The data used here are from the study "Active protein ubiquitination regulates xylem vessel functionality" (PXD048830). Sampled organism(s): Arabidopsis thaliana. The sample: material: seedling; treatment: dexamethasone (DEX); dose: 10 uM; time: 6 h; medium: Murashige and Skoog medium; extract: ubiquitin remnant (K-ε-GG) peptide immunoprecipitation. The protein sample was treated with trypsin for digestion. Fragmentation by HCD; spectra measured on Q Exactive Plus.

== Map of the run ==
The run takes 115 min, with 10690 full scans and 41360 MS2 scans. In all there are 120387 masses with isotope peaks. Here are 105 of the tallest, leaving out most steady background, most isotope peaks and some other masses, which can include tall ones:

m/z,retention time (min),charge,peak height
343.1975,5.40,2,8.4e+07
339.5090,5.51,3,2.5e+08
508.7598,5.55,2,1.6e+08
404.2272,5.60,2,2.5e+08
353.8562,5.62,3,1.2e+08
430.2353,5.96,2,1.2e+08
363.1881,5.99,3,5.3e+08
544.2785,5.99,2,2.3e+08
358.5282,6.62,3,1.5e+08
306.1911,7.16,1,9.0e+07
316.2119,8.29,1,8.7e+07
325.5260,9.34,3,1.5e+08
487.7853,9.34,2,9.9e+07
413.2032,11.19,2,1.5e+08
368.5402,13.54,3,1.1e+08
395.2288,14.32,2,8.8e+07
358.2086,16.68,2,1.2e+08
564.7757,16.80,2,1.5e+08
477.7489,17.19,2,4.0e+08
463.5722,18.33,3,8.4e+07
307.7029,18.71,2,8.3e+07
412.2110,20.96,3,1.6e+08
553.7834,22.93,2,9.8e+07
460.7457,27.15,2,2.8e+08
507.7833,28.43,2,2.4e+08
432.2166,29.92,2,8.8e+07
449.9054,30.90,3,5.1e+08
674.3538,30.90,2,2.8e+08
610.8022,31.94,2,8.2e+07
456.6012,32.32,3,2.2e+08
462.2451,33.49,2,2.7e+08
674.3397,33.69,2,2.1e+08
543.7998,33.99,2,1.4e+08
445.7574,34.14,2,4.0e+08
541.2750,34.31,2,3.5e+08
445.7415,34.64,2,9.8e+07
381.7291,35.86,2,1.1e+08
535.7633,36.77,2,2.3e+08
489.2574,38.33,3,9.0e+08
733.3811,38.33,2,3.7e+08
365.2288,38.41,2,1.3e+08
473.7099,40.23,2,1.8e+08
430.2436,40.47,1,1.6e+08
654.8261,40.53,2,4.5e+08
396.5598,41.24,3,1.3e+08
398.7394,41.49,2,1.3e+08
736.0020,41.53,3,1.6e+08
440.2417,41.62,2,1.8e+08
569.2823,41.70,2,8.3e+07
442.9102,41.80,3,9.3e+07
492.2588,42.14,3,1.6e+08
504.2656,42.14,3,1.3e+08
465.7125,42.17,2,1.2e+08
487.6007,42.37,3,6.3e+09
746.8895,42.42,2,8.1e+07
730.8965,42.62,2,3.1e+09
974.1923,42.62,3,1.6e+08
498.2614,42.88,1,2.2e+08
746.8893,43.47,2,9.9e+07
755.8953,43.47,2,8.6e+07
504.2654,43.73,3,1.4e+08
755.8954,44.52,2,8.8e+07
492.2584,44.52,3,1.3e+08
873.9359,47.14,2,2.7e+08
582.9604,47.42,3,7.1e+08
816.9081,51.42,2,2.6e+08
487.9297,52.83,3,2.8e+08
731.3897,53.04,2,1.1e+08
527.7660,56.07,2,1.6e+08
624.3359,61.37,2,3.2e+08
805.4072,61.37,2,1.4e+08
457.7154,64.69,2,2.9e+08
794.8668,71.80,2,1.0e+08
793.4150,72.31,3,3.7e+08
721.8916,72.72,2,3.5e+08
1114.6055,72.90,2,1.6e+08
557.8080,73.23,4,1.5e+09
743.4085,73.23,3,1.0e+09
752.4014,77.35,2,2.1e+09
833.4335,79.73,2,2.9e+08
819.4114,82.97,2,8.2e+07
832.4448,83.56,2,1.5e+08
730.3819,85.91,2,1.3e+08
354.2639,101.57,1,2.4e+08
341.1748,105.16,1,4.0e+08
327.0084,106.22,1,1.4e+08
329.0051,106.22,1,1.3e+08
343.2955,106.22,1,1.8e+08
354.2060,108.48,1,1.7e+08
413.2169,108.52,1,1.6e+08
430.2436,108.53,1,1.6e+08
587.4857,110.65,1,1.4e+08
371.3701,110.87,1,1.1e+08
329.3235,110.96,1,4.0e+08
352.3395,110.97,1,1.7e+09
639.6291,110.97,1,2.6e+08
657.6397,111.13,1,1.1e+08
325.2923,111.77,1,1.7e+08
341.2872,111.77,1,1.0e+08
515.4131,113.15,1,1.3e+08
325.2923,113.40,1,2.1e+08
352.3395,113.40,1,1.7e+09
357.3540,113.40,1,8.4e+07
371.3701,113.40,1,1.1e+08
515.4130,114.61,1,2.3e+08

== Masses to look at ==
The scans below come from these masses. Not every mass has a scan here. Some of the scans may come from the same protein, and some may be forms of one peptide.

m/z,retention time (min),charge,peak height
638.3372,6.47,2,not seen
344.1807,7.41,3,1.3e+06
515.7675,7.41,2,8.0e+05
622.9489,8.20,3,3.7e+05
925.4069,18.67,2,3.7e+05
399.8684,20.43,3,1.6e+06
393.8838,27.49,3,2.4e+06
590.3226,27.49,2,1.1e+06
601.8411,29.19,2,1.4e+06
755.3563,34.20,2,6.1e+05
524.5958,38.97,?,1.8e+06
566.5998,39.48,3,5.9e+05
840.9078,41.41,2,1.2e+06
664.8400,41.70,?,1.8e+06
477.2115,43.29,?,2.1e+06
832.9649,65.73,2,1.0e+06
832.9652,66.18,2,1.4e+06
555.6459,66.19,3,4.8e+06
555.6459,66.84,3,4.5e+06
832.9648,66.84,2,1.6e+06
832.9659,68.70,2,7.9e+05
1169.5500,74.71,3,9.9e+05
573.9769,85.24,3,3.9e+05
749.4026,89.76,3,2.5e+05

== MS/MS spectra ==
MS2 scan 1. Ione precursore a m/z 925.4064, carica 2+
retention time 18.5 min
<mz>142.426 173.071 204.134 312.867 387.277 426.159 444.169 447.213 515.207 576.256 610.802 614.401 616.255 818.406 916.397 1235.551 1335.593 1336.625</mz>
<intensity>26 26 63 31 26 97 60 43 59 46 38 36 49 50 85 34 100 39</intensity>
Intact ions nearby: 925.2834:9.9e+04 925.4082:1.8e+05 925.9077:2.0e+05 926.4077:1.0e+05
Ion assignments: 204.134 [y2], 447.213 [y4], 576.256 [y5], 818.406 [y6], 1335.593 [y11], 444.169 [b5], 515.207 [b6], 616.255 [b7], 426.159 [b5-H2O], 916.397 [precursor-H2O^2]
Interpretation: (pyro)-QTSSGATDSDVK(gg)ENEGK [0.90]

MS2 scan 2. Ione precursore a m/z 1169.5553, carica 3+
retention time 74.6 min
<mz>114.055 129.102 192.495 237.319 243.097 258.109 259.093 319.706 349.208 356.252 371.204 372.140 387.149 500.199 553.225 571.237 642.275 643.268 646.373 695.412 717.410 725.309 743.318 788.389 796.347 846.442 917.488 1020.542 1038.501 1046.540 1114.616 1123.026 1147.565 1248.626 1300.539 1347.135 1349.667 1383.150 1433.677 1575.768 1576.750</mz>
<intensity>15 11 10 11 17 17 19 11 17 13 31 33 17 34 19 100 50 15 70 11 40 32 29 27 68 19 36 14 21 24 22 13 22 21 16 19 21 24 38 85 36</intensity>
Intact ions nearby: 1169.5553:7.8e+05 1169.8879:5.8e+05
Ion assignments: 349.208 [y3], 646.373 [y6], 717.410 [y7], 846.442 [y8], 917.488 [y9], 1046.540 [y10], 1147.565 [y11], 1248.626 [y12], 1349.667 [y13], 1575.768 [y15], 788.389 [y15^2], 1347.135 [y24^2], 114.055 [b1], 243.097 [b2], 372.140 [b3], 500.199 [b4], 571.237 [b5], 642.275 [b6], 743.318 [b7], 129.102 [y1-H2O], 553.225 [b5-H2O], 725.309 [b7-H2O], 796.347 [b8-H2O], 258.109 [EQ internal], 259.093 [EE internal], 371.204 [K(gg)Q internal], 387.149 [EEQ internal]
Interpretation: (ac)-AEEQAATAMETSAVEK(gg)QPETTTEAEAPSLTTK [0.90]

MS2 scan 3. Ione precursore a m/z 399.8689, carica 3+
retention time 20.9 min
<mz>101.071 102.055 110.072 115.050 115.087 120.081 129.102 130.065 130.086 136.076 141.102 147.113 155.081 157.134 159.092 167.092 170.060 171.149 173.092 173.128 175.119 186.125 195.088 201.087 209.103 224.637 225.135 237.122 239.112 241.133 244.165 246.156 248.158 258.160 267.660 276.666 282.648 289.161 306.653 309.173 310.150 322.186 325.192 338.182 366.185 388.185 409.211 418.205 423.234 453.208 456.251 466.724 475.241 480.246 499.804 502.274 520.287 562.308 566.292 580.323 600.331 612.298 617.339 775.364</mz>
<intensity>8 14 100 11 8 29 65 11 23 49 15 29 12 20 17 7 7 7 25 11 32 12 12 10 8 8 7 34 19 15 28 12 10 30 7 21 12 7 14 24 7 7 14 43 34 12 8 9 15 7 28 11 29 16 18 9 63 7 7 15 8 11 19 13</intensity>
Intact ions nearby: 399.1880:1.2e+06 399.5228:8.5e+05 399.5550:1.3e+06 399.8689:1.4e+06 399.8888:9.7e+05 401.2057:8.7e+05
Ion assignments: 175.119 [y1], 289.161 [y2], 475.241 [y3], 612.298 [y4], 306.653 [y4^2], 775.364 [y5], 388.185 [y5^2], 480.246 [y7^2], 366.185 [y8^3], 239.112 [b2], 310.150 [b3], 423.234 [b4], 322.186 [HAI internal], 110.072 [immonium H], 136.076 [immonium Y], 159.092 [immonium W]
Interpretation: THAIYHWNR [0.99]

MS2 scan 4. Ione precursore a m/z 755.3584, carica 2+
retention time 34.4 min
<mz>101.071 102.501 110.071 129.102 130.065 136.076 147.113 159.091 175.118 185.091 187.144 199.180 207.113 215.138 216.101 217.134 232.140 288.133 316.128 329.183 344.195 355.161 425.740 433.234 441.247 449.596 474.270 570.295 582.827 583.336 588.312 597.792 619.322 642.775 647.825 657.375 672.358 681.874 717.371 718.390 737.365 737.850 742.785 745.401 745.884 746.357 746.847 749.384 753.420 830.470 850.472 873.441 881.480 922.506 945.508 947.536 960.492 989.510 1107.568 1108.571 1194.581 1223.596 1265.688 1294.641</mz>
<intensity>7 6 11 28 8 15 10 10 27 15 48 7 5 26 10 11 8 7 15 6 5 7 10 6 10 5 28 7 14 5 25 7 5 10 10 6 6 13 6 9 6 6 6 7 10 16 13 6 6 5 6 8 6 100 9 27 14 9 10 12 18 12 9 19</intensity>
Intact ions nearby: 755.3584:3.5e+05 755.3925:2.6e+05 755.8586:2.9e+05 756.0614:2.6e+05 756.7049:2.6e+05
Ion assignments: 175.118 [y1], 745.401 [y5], 873.441 [y6], 960.492 [y7], 1107.568 [y8], 1194.581 [y9], 597.792 [y9^2], 316.128 [b2], 288.133 [a2], 746.357 [precursor-H2O^2], 746.847 [precursor-NH3^2], 101.071 [immonium Q], 159.091 [immonium W], 1108.571 [y8 M+1]
Interpretation: WESFSQDNVK(gg)R [0.99]

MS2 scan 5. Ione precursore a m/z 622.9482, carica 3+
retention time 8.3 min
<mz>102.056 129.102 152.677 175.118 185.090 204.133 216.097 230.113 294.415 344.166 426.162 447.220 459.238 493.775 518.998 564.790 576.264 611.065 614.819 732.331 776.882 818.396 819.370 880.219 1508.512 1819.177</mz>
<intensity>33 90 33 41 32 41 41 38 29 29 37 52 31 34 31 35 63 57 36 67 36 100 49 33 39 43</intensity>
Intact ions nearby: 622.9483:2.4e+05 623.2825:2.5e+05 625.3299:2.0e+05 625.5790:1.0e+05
Against scan 1, this peptide measures about 17.02 Da heavier. Recurring here: that scan's y2, y4, y5 and y6.
Ion assignments: 204.133 [y2], 447.220 [y4], 576.264 [y5], 818.396 [y6], 459.238 [y7^2], 732.331 [y13^2], 819.370 [y15^2], 230.113 [b2], 129.102 [y1-H2O], 216.097 [SGA internal], 102.056 [immonium E]
Interpretation: QTSSGATDSDVK(gg)ENEGK [0.90]

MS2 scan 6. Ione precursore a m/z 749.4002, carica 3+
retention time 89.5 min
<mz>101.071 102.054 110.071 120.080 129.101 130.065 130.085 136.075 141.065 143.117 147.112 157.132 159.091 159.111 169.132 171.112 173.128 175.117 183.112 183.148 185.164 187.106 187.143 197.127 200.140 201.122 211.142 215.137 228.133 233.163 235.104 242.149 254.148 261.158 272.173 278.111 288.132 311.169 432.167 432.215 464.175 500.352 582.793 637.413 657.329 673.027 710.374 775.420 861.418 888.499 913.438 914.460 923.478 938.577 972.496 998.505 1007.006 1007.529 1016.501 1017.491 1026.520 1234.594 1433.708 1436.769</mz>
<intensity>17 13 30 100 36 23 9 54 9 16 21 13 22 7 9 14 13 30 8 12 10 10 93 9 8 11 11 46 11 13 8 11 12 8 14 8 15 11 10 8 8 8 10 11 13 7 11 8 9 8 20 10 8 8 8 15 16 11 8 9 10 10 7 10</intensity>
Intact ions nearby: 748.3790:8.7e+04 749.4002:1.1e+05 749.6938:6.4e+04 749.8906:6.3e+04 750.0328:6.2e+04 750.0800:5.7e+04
Ion assignments: nothing assigned
Interpretation: none found

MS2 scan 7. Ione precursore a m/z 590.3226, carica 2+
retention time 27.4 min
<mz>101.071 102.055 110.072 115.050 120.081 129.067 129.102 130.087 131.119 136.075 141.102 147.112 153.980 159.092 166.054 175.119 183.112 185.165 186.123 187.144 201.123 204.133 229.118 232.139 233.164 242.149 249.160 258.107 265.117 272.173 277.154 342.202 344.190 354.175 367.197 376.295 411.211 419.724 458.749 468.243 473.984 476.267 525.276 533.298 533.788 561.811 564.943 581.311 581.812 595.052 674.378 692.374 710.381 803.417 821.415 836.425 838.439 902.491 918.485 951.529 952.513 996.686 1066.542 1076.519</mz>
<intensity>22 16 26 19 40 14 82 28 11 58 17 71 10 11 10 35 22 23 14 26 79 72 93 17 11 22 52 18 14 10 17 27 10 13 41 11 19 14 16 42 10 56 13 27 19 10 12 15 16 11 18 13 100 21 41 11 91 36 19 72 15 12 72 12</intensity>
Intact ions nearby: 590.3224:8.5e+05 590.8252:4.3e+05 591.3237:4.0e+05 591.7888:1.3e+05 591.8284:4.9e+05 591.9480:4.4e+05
Ion assignments: 147.112 [y1], 204.133 [y2], 367.197 [y3], 468.243 [y4], 710.381 [y5], 838.439 [y6], 419.724 [y6^2], 951.529 [y7], 476.267 [y7^2], 1066.542 [y8], 229.118 [b2], 342.202 [b3], 129.102 [y1-H2O], 130.087 [y1-NH3], 186.123 [y2-H2O], 692.374 [y5-H2O], 821.415 [y6-NH3], 411.211 [y6-NH3^2], 201.123 [a2], 581.311 [precursor-H2O^2], 581.812 [precursor-NH3^2], 242.149 [IQ internal], 265.117 [TY internal], 344.190 [K(gg)T internal], 101.071 [immonium Q], 136.075 [immonium Y]
Interpretation: LDIQK(gg)TYGK [0.99]

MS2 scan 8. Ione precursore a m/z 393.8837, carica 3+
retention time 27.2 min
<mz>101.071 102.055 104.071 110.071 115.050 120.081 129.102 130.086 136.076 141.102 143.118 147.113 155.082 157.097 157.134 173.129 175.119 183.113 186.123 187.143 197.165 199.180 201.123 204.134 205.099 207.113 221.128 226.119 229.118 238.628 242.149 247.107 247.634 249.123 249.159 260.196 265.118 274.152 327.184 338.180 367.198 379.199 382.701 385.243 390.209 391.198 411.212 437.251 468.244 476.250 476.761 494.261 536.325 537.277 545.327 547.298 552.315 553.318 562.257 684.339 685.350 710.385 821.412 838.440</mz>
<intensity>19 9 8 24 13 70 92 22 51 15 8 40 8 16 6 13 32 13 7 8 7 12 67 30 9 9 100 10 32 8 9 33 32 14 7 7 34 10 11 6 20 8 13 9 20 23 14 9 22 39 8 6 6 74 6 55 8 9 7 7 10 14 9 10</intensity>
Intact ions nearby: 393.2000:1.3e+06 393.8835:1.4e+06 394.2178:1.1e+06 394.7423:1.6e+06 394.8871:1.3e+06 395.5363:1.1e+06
Same neutral mass as scan 7, at another charge and at about the same time. Recurring here: scan 7's b2, y1, y2, y3, y4, y5 and y6.
Ion assignments: 147.113 [y1], 204.134 [y2], 367.198 [y3], 468.244 [y4], 710.385 [y5], 838.440 [y6], 229.118 [b2], 129.102 [y1-H2O], 130.086 [y1-NH3], 186.123 [y2-H2O], 821.412 [y6-NH3], 411.212 [y6-NH3^2], 201.123 [a2], 101.071 [immonium Q], 136.076 [immonium Y]
Interpretation: LDIQK(gg)TYGK [0.99]

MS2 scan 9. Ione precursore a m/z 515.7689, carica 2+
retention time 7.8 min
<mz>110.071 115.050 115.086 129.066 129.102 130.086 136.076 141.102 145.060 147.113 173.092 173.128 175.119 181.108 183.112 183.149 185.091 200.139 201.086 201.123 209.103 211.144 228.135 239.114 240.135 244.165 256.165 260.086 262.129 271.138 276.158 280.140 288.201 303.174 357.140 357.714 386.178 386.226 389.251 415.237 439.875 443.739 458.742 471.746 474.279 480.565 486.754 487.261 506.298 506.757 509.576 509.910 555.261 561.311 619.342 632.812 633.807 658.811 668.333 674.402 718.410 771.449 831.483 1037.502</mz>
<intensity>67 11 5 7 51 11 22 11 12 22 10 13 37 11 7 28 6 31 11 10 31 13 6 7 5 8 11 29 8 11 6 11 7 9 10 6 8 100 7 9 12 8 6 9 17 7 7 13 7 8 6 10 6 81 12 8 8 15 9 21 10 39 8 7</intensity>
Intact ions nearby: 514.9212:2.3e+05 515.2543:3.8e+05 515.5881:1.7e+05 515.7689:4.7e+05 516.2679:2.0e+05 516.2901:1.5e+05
Ion assignments: 175.119 [y1], 474.279 [y3], 561.311 [y4], 674.402 [y5], 771.449 [y6], 386.226 [y6^2], 443.739 [y7^2], 145.060 [b2], 260.086 [b3], 357.140 [b4], 506.757 [precursor-H2O^2]
Interpretation: SGDPISGK(gg)R [0.99]

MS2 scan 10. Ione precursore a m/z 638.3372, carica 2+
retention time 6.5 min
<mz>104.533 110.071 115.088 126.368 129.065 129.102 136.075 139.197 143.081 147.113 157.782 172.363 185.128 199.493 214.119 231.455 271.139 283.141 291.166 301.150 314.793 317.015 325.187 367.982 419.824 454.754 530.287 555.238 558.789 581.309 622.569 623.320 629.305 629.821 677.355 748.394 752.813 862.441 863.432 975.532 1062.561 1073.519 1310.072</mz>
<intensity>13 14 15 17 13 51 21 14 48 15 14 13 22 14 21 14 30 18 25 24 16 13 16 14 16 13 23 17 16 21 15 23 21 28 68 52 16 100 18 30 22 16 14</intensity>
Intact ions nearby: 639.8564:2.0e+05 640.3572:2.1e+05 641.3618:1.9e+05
Ion assignments: 147.113 [y1], 291.166 [y3], 677.355 [y6], 748.394 [y7], 862.441 [y8], 975.532 [y9], 1062.561 [y10], 143.081 [b2], 214.119 [b3], 301.150 [b4], 129.102 [y1-H2O], 558.789 [y11-NH3^2], 283.141 [b4-H2O], 581.309 [b7-H2O], 115.088 [a2], 629.821 [precursor-NH3^2]
Interpretation: AAASLNASGK(gg)GSK [0.99]

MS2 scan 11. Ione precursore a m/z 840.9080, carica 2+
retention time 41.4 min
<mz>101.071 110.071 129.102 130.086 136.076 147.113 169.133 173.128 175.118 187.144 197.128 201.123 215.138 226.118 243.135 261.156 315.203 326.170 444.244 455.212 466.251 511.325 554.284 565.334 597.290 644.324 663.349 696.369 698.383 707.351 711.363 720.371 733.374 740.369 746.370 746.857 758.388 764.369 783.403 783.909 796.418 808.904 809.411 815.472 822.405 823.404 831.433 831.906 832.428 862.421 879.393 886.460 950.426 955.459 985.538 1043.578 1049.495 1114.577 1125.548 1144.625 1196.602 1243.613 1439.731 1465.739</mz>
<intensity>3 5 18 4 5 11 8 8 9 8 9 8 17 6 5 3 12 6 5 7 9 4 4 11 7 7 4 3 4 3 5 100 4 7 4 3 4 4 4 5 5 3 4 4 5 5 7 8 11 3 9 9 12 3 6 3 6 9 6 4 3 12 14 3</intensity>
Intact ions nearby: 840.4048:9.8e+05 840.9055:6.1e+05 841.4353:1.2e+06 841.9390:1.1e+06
Ion assignments: 147.113 [y1], 815.472 [y6], 1043.578 [y8], 1144.625 [y9], 129.102 [y1-H2O], 130.086 [y1-NH3], 831.906 [precursor-H2O^2], 101.071 [immonium Q], 136.076 [immonium Y]
Interpretation: EYDETDLANIQK(gg)K [0.90]

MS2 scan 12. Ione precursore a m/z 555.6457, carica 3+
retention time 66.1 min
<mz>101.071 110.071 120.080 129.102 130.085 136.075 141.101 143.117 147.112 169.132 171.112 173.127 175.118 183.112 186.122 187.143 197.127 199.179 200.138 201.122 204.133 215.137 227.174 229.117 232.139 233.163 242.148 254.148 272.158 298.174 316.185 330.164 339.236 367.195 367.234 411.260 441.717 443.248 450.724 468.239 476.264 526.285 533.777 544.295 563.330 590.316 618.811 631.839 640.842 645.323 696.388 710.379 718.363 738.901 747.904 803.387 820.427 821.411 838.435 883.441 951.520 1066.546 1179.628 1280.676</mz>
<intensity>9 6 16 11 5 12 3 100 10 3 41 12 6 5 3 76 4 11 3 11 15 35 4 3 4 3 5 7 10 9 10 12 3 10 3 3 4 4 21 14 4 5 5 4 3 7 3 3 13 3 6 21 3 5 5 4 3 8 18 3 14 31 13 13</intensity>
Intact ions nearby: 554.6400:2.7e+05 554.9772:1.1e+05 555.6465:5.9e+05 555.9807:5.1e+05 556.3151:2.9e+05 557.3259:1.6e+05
Relative to scan 7, the neutral mass is about 485.28 Da heavier. Shared peaks include scan 7's y2, y3, y4, y5, y6, y7, y7^2 and y8.
Ion assignments: 147.112 [y1], 204.133 [y2], 367.195 [y3], 468.239 [y4], 710.379 [y5], 838.435 [y6], 951.520 [y7], 476.264 [y7^2], 1066.546 [y8], 533.777 [y8^2], 1179.628 [y9], 590.316 [y9^2], 1280.676 [y10], 640.842 [y10^2], 747.904 [y12^2], 171.112 [b2], 272.158 [b3], 129.102 [y1-H2O], 130.085 [y1-NH3], 186.122 [y2-H2O], 820.427 [y6-H2O], 821.411 [y6-NH3], 631.839 [y10-H2O^2], 738.901 [y12-H2O^2], 254.148 [b3-H2O], 367.234 [b4-H2O], 696.388 [b7-H2O], 143.117 [a2], 173.127 [VT-CO internal], 183.112 [VT-H2O internal], 187.143 [TL-CO internal], 197.127 [TL-H2O internal], 201.122 [VT internal], 215.137 [TL internal], 229.117 [LD internal], 242.148 [IQ internal], 298.174 [TLT-H2O internal], 316.185 [TLT internal], 330.164 [TLD internal], 443.248 [LTLD internal], 101.071 [immonium Q], 136.075 [immonium Y]
Interpretation: AVTLTLDIQK(gg)TYGK [0.99]

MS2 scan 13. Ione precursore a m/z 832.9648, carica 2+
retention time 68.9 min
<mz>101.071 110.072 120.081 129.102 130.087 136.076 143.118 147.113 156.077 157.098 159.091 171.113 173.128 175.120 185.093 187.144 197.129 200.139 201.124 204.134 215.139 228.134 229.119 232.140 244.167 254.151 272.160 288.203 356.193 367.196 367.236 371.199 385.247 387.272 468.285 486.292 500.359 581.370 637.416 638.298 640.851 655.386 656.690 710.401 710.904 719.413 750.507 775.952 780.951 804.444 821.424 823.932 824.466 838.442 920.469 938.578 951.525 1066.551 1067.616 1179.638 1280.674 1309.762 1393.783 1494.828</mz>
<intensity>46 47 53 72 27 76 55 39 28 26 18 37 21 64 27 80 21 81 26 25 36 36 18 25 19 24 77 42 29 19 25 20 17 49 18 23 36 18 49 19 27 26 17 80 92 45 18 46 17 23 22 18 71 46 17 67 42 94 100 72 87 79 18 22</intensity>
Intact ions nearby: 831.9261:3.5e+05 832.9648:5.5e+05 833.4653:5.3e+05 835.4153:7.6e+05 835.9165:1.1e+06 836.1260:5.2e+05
Same neutral mass as scan 12, at another charge, but 3 min later. Recurring here: scan 12's y2, y3, y6, y7, y8, y9, y10 and y10^2.
Ion assignments: 147.113 [y1], 204.134 [y2], 367.196 [y3], 838.442 [y6], 951.525 [y7], 1066.551 [y8], 1179.638 [y9], 1280.674 [y10], 640.851 [y10^2], 1393.783 [y11], 1494.828 [y12], 171.113 [b2], 272.160 [b3], 385.247 [b4], 486.292 [b5], 129.102 [y1-H2O], 130.087 [y1-NH3], 821.424 [y6-NH3], 254.151 [b3-H2O], 367.236 [b4-H2O], 468.285 [b5-H2O], 581.370 [b6-H2O], 143.118 [a2], 244.167 [a3], 101.071 [immonium Q], 136.076 [immonium Y]
Interpretation: AVTLTLDIQK(gg)TYGK [0.99]

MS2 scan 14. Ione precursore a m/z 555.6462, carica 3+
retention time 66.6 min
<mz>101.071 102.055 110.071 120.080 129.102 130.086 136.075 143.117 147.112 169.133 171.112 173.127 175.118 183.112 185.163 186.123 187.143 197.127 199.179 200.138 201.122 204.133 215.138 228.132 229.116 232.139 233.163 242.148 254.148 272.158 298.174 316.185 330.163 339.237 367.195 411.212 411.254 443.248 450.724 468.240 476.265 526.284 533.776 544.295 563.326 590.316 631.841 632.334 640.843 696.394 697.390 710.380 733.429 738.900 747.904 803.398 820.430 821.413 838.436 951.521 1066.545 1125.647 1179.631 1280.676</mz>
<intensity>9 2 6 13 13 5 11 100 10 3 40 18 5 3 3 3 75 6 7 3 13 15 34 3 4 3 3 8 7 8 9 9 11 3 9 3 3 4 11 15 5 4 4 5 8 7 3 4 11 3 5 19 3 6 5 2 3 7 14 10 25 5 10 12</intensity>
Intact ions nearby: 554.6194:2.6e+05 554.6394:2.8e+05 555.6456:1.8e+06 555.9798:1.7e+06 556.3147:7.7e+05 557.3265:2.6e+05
Same precursor as scan 12. Shared peaks include scan 12's y7^2, y8, y8^2, y9, y9^2, y10, y10^2 and y12^2.
Ion assignments: 147.112 [y1], 204.133 [y2], 367.195 [y3], 468.240 [y4], 710.380 [y5], 838.436 [y6], 951.521 [y7], 476.265 [y7^2], 1066.545 [y8], 533.776 [y8^2], 1179.631 [y9], 590.316 [y9^2], 1280.676 [y10], 640.843 [y10^2], 697.390 [y11^2], 747.904 [y12^2], 171.112 [b2], 272.158 [b3], 129.102 [y1-H2O], 130.086 [y1-NH3], 186.123 [y2-H2O], 820.430 [y6-H2O], 821.413 [y6-NH3], 411.212 [y6-NH3^2], 631.841 [y10-H2O^2], 632.334 [y10-NH3^2], 738.900 [y12-H2O^2], 254.148 [b3-H2O], 696.394 [b7-H2O], 143.117 [a2], 173.127 [VT-CO internal], 183.112 [VT-H2O internal], 187.143 [TL-CO internal], 197.127 [TL-H2O internal], 201.122 [VT internal], 215.138 [TL internal], 229.116 [LD internal], 242.148 [IQ internal], 298.174 [TLT-H2O internal], 316.185 [TLT internal], 330.163 [TLD internal], 443.248 [LTLD internal], 101.071 [immonium Q], 136.075 [immonium Y]
Interpretation: AVTLTLDIQK(gg)TYGK [0.99]

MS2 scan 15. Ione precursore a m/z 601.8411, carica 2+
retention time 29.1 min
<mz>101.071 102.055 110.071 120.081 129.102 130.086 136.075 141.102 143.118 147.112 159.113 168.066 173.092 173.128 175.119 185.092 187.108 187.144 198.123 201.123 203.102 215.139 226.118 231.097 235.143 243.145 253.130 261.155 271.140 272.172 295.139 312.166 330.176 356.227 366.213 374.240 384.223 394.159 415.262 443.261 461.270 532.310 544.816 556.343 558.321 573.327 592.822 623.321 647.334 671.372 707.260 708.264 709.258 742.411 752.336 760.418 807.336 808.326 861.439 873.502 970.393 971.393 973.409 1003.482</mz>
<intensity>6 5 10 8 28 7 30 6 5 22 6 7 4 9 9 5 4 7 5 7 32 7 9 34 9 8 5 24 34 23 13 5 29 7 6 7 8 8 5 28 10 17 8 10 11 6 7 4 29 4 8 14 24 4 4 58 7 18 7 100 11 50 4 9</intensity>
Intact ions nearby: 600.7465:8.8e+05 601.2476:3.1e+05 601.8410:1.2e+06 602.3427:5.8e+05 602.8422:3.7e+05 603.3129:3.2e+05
Ion assignments: nothing assigned
Interpretation: no reliable match

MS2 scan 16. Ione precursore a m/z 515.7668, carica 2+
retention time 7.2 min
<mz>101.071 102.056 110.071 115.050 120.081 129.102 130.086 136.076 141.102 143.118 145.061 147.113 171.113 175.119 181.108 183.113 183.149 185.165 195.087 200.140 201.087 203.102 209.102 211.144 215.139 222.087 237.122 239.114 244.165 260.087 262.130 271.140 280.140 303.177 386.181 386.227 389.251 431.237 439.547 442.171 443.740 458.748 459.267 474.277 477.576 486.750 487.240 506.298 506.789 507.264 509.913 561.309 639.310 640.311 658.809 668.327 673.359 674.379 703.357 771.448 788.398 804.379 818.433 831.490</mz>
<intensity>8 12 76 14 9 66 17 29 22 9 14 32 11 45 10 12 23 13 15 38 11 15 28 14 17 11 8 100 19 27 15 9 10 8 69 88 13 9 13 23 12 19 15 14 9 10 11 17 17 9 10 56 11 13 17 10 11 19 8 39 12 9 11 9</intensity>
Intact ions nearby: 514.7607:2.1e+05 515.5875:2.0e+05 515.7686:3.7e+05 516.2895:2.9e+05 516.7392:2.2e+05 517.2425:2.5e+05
Same precursor as scan 9. Shared peaks include scan 9's b2, b3, y1, y3, y4, y6, y6^2 and y7^2.
Ion assignments: 175.119 [y1], 474.277 [y3], 561.309 [y4], 771.448 [y6], 386.227 [y6^2], 443.740 [y7^2], 145.061 [b2], 260.087 [b3]
Interpretation: SGDPISGK(gg)R [0.98]

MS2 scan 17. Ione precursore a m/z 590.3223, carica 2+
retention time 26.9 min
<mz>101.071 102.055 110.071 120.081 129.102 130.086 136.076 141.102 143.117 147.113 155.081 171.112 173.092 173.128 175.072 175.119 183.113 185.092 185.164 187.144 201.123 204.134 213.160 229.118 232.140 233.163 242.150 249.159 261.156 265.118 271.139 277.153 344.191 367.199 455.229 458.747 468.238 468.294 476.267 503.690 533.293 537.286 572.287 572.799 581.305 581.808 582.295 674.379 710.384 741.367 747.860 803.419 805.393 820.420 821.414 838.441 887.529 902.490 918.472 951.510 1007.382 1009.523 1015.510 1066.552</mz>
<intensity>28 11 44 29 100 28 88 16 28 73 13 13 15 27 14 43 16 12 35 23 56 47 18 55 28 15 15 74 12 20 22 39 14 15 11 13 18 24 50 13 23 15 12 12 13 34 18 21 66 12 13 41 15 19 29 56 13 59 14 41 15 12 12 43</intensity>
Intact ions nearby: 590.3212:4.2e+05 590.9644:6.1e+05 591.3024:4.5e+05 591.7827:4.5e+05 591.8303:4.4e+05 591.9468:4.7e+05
Same precursor as scan 7. The peaks in common include that scan's b2, y1, y2, y3, y5, y6, y7^2 and y8.
Ion assignments: 147.113 [y1], 204.134 [y2], 367.199 [y3], 710.384 [y5], 838.441 [y6], 476.267 [y7^2], 1066.552 [y8], 229.118 [b2], 129.102 [y1-H2O], 130.086 [y1-NH3], 821.414 [y6-NH3], 201.123 [a2], 581.808 [precursor-NH3^2], 242.150 [IQ internal], 265.118 [TY internal], 344.191 [K(gg)T internal], 101.071 [immonium Q], 136.076 [immonium Y]
Interpretation: LDIQK(gg)TYGK [0.99]

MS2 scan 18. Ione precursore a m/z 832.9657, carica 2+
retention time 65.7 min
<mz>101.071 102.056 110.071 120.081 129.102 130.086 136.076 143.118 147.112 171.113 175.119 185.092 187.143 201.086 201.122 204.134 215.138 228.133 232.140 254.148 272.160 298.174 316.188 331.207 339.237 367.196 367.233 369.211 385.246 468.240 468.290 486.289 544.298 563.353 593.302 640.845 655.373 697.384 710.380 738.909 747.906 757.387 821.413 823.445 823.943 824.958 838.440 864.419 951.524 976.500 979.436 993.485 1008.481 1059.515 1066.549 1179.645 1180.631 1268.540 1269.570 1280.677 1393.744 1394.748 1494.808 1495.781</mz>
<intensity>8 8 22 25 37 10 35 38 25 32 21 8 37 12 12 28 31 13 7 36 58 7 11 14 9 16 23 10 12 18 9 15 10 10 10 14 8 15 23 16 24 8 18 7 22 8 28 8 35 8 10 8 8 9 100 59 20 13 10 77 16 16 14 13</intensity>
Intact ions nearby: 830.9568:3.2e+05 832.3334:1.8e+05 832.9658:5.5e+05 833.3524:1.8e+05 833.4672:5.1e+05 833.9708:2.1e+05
Same neutral mass as scan 14, at another charge. The peaks in common include scan 14's y6, y7, y8, y9, y10, y10^2, y11^2 and y12^2.
Ion assignments: 147.112 [y1], 204.134 [y2], 367.196 [y3], 468.240 [y4], 710.380 [y5], 838.440 [y6], 951.524 [y7], 1066.549 [y8], 1179.645 [y9], 1280.677 [y10], 640.845 [y10^2], 1393.744 [y11], 697.384 [y11^2], 1494.808 [y12], 747.906 [y12^2], 171.113 [b2], 272.160 [b3], 385.246 [b4], 486.289 [b5], 129.102 [y1-H2O], 130.086 [y1-NH3], 821.413 [y6-NH3], 738.909 [y12-H2O^2], 254.148 [b3-H2O], 367.233 [b4-H2O], 143.118 [a2], 187.143 [TL-CO internal], 201.122 [VT internal], 215.138 [TL internal], 298.174 [TLT-H2O internal], 316.188 [TLT internal], 101.071 [immonium Q], 136.076 [immonium Y], 1394.748 [y11 M+1]
Interpretation: AVTLTLDIQK(gg)TYGK [0.99]

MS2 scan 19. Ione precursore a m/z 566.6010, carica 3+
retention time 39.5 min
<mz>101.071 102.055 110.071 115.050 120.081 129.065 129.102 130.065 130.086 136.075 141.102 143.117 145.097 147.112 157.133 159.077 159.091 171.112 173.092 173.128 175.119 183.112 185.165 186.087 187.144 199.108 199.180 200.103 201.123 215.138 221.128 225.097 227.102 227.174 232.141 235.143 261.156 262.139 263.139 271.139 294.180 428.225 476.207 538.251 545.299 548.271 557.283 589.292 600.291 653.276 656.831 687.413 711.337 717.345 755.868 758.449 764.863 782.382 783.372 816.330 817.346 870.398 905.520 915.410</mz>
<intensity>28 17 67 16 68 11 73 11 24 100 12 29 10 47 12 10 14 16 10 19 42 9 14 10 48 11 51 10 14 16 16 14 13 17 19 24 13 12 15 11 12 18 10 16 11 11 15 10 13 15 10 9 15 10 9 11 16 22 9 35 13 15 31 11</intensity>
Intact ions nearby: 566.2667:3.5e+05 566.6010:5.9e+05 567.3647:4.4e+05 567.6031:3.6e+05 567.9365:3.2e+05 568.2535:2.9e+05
Ion assignments: 147.112 [y1], 262.139 [y2], 538.251 [y4], 653.276 [y5], 816.330 [y6], 915.410 [y7], 428.225 [b3], 263.139 [b4^2], 711.337 [b6], 782.382 [b7], 129.102 [y1-H2O], 130.086 [y1-NH3], 101.071 [immonium Q], 102.055 [immonium E], 120.081 [immonium F], 136.075 [immonium Y]
Interpretation: K(gg)GQPEGAVYDFEDK with an M+1 precursor [0.99]

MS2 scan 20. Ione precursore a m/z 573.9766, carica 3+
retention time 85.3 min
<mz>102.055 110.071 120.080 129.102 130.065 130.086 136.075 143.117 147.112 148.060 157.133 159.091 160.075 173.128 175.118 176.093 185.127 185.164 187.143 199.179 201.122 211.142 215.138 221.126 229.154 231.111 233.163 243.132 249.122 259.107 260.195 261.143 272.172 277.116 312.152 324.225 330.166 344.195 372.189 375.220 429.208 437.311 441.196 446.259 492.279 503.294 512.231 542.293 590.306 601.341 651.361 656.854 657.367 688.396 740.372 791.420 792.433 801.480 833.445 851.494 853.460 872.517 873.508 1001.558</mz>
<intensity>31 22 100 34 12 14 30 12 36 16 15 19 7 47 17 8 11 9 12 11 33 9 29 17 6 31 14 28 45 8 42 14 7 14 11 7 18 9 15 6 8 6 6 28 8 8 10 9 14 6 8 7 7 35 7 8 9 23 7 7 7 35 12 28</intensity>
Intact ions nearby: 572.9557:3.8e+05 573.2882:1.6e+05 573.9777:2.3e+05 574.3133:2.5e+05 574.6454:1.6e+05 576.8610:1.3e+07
Ion assignments: 147.112 [y1], 260.195 [y2], 375.220 [y3], 446.259 [y4], 688.396 [y5], 801.480 [y6], 872.517 [y7], 1001.558 [y8], 601.341 [y10^2], 277.116 [b2], 129.102 [y1-H2O], 130.086 [y1-NH3], 492.279 [y8-H2O^2], 656.854 [y11-H2O^2], 259.107 [b2-H2O], 372.189 [b3-H2O], 102.055 [a1], 249.122 [a2], 157.133 [AL-CO internal], 173.128 [SL-CO internal], 185.127 [AL internal], 201.122 [SL internal], 215.138 [LE-CO internal], 243.132 [LE internal], 312.152 [LES-H2O internal], 330.166 [LES internal], 429.208 [K(gg)AD internal], 542.293 [LK(gg)AD internal], 120.080 [immonium F]
Interpretation: EFLESLEALK(gg)ADLK [0.99]

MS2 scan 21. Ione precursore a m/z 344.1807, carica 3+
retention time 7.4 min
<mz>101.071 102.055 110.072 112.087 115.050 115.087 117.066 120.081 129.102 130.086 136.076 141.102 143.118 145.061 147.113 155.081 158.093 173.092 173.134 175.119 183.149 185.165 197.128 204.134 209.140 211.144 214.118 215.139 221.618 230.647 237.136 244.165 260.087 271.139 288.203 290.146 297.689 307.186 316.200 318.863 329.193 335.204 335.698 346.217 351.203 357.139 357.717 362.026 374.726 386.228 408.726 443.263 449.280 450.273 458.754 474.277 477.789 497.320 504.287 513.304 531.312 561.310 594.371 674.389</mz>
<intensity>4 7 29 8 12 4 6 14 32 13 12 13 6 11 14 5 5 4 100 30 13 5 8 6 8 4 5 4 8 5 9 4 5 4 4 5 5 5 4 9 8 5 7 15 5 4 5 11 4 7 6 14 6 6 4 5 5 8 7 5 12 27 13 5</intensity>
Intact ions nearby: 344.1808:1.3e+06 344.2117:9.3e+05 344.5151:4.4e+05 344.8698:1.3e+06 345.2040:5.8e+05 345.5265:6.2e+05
The same neutral mass as scan 16, at another charge and at about the same time. Recurring here: scan 16's b2, b3, y1, y3, y4 and y6^2.
Ion assignments: 175.119 [y1], 474.277 [y3], 561.310 [y4], 674.389 [y5], 386.228 [y6^2], 145.061 [b2], 260.087 [b3], 357.139 [b4], 158.093 [y1-NH3], 117.066 [a2], 112.087 [immonium R-NH3]
Interpretation: SGDPISGK(gg)R [0.99]

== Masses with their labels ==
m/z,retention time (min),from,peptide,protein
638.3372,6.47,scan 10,AAASLNASGK(gg)GSK,hypothetical protein (A0A178W2G6)
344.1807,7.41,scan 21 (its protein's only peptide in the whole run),SGDPISGK(gg)R,AAP3 (rests on one peptide)
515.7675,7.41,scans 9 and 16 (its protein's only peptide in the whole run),SGDPISGK(gg)R,AAP3 (rests on one peptide)
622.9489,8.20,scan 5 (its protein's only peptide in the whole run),QTSSGATDSDVK(gg)ENEGK,Uncharacterized protein (A0A5S9XU78) (rests on one peptide)
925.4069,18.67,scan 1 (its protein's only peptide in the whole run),(pyro)-QTSSGATDSDVK(gg)ENEGK,Uncharacterized protein (A0A5S9XU78) (rests on one peptide)
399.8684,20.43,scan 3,THAIYHWNR,PAP26
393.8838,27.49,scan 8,LDIQK(gg)TYGK,SHM4
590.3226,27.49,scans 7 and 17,LDIQK(gg)TYGK,SHM4
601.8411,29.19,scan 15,not assigned,-
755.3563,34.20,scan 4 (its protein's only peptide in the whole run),WESFSQDNVK(gg)R,At4g06599 (rests on one peptide)
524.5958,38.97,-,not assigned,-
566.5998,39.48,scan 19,K(gg)GQPEGAVYDFEDK with an M+1 precursor,SHM4
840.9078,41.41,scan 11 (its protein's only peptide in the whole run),EYDETDLANIQK(gg)K,F9L1.21 protein (Q9XI42) (rests on one peptide)
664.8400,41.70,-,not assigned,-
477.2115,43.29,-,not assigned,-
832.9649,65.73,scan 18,AVTLTLDIQK(gg)TYGK,SHM4
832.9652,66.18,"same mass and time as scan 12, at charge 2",AVTLTLDIQK(gg)TYGK,SHM4
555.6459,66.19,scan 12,AVTLTLDIQK(gg)TYGK,SHM4
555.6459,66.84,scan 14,AVTLTLDIQK(gg)TYGK,SHM4
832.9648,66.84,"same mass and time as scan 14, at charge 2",AVTLTLDIQK(gg)TYGK,SHM4
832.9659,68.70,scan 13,AVTLTLDIQK(gg)TYGK,SHM4
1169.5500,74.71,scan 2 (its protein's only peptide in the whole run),(ac)-AEEQAATAMETSAVEK(gg)QPETTTEAEAPSLTTK,AT3G11930 protein (B9DG73) (rests on one peptide)
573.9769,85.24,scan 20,EFLESLEALK(gg)ADLK,hypothetical protein (A0A178W2G6)
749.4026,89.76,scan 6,not assigned,-

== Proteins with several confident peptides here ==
- Scans 7, 8, 12, 13, 14, 17, 18 and 19: 3 peptides of Serine hydroxymethyltransferase 4 (SHM4, O23254). These scans cover residues 265-278 and 415-428 of its 471 residues.
- Scans 10 and 20: 2 peptides of hypothetical protein (At2g41650, A0A178W2G6). These scans cover residues 2-14 and 21-34 of its 66 residues.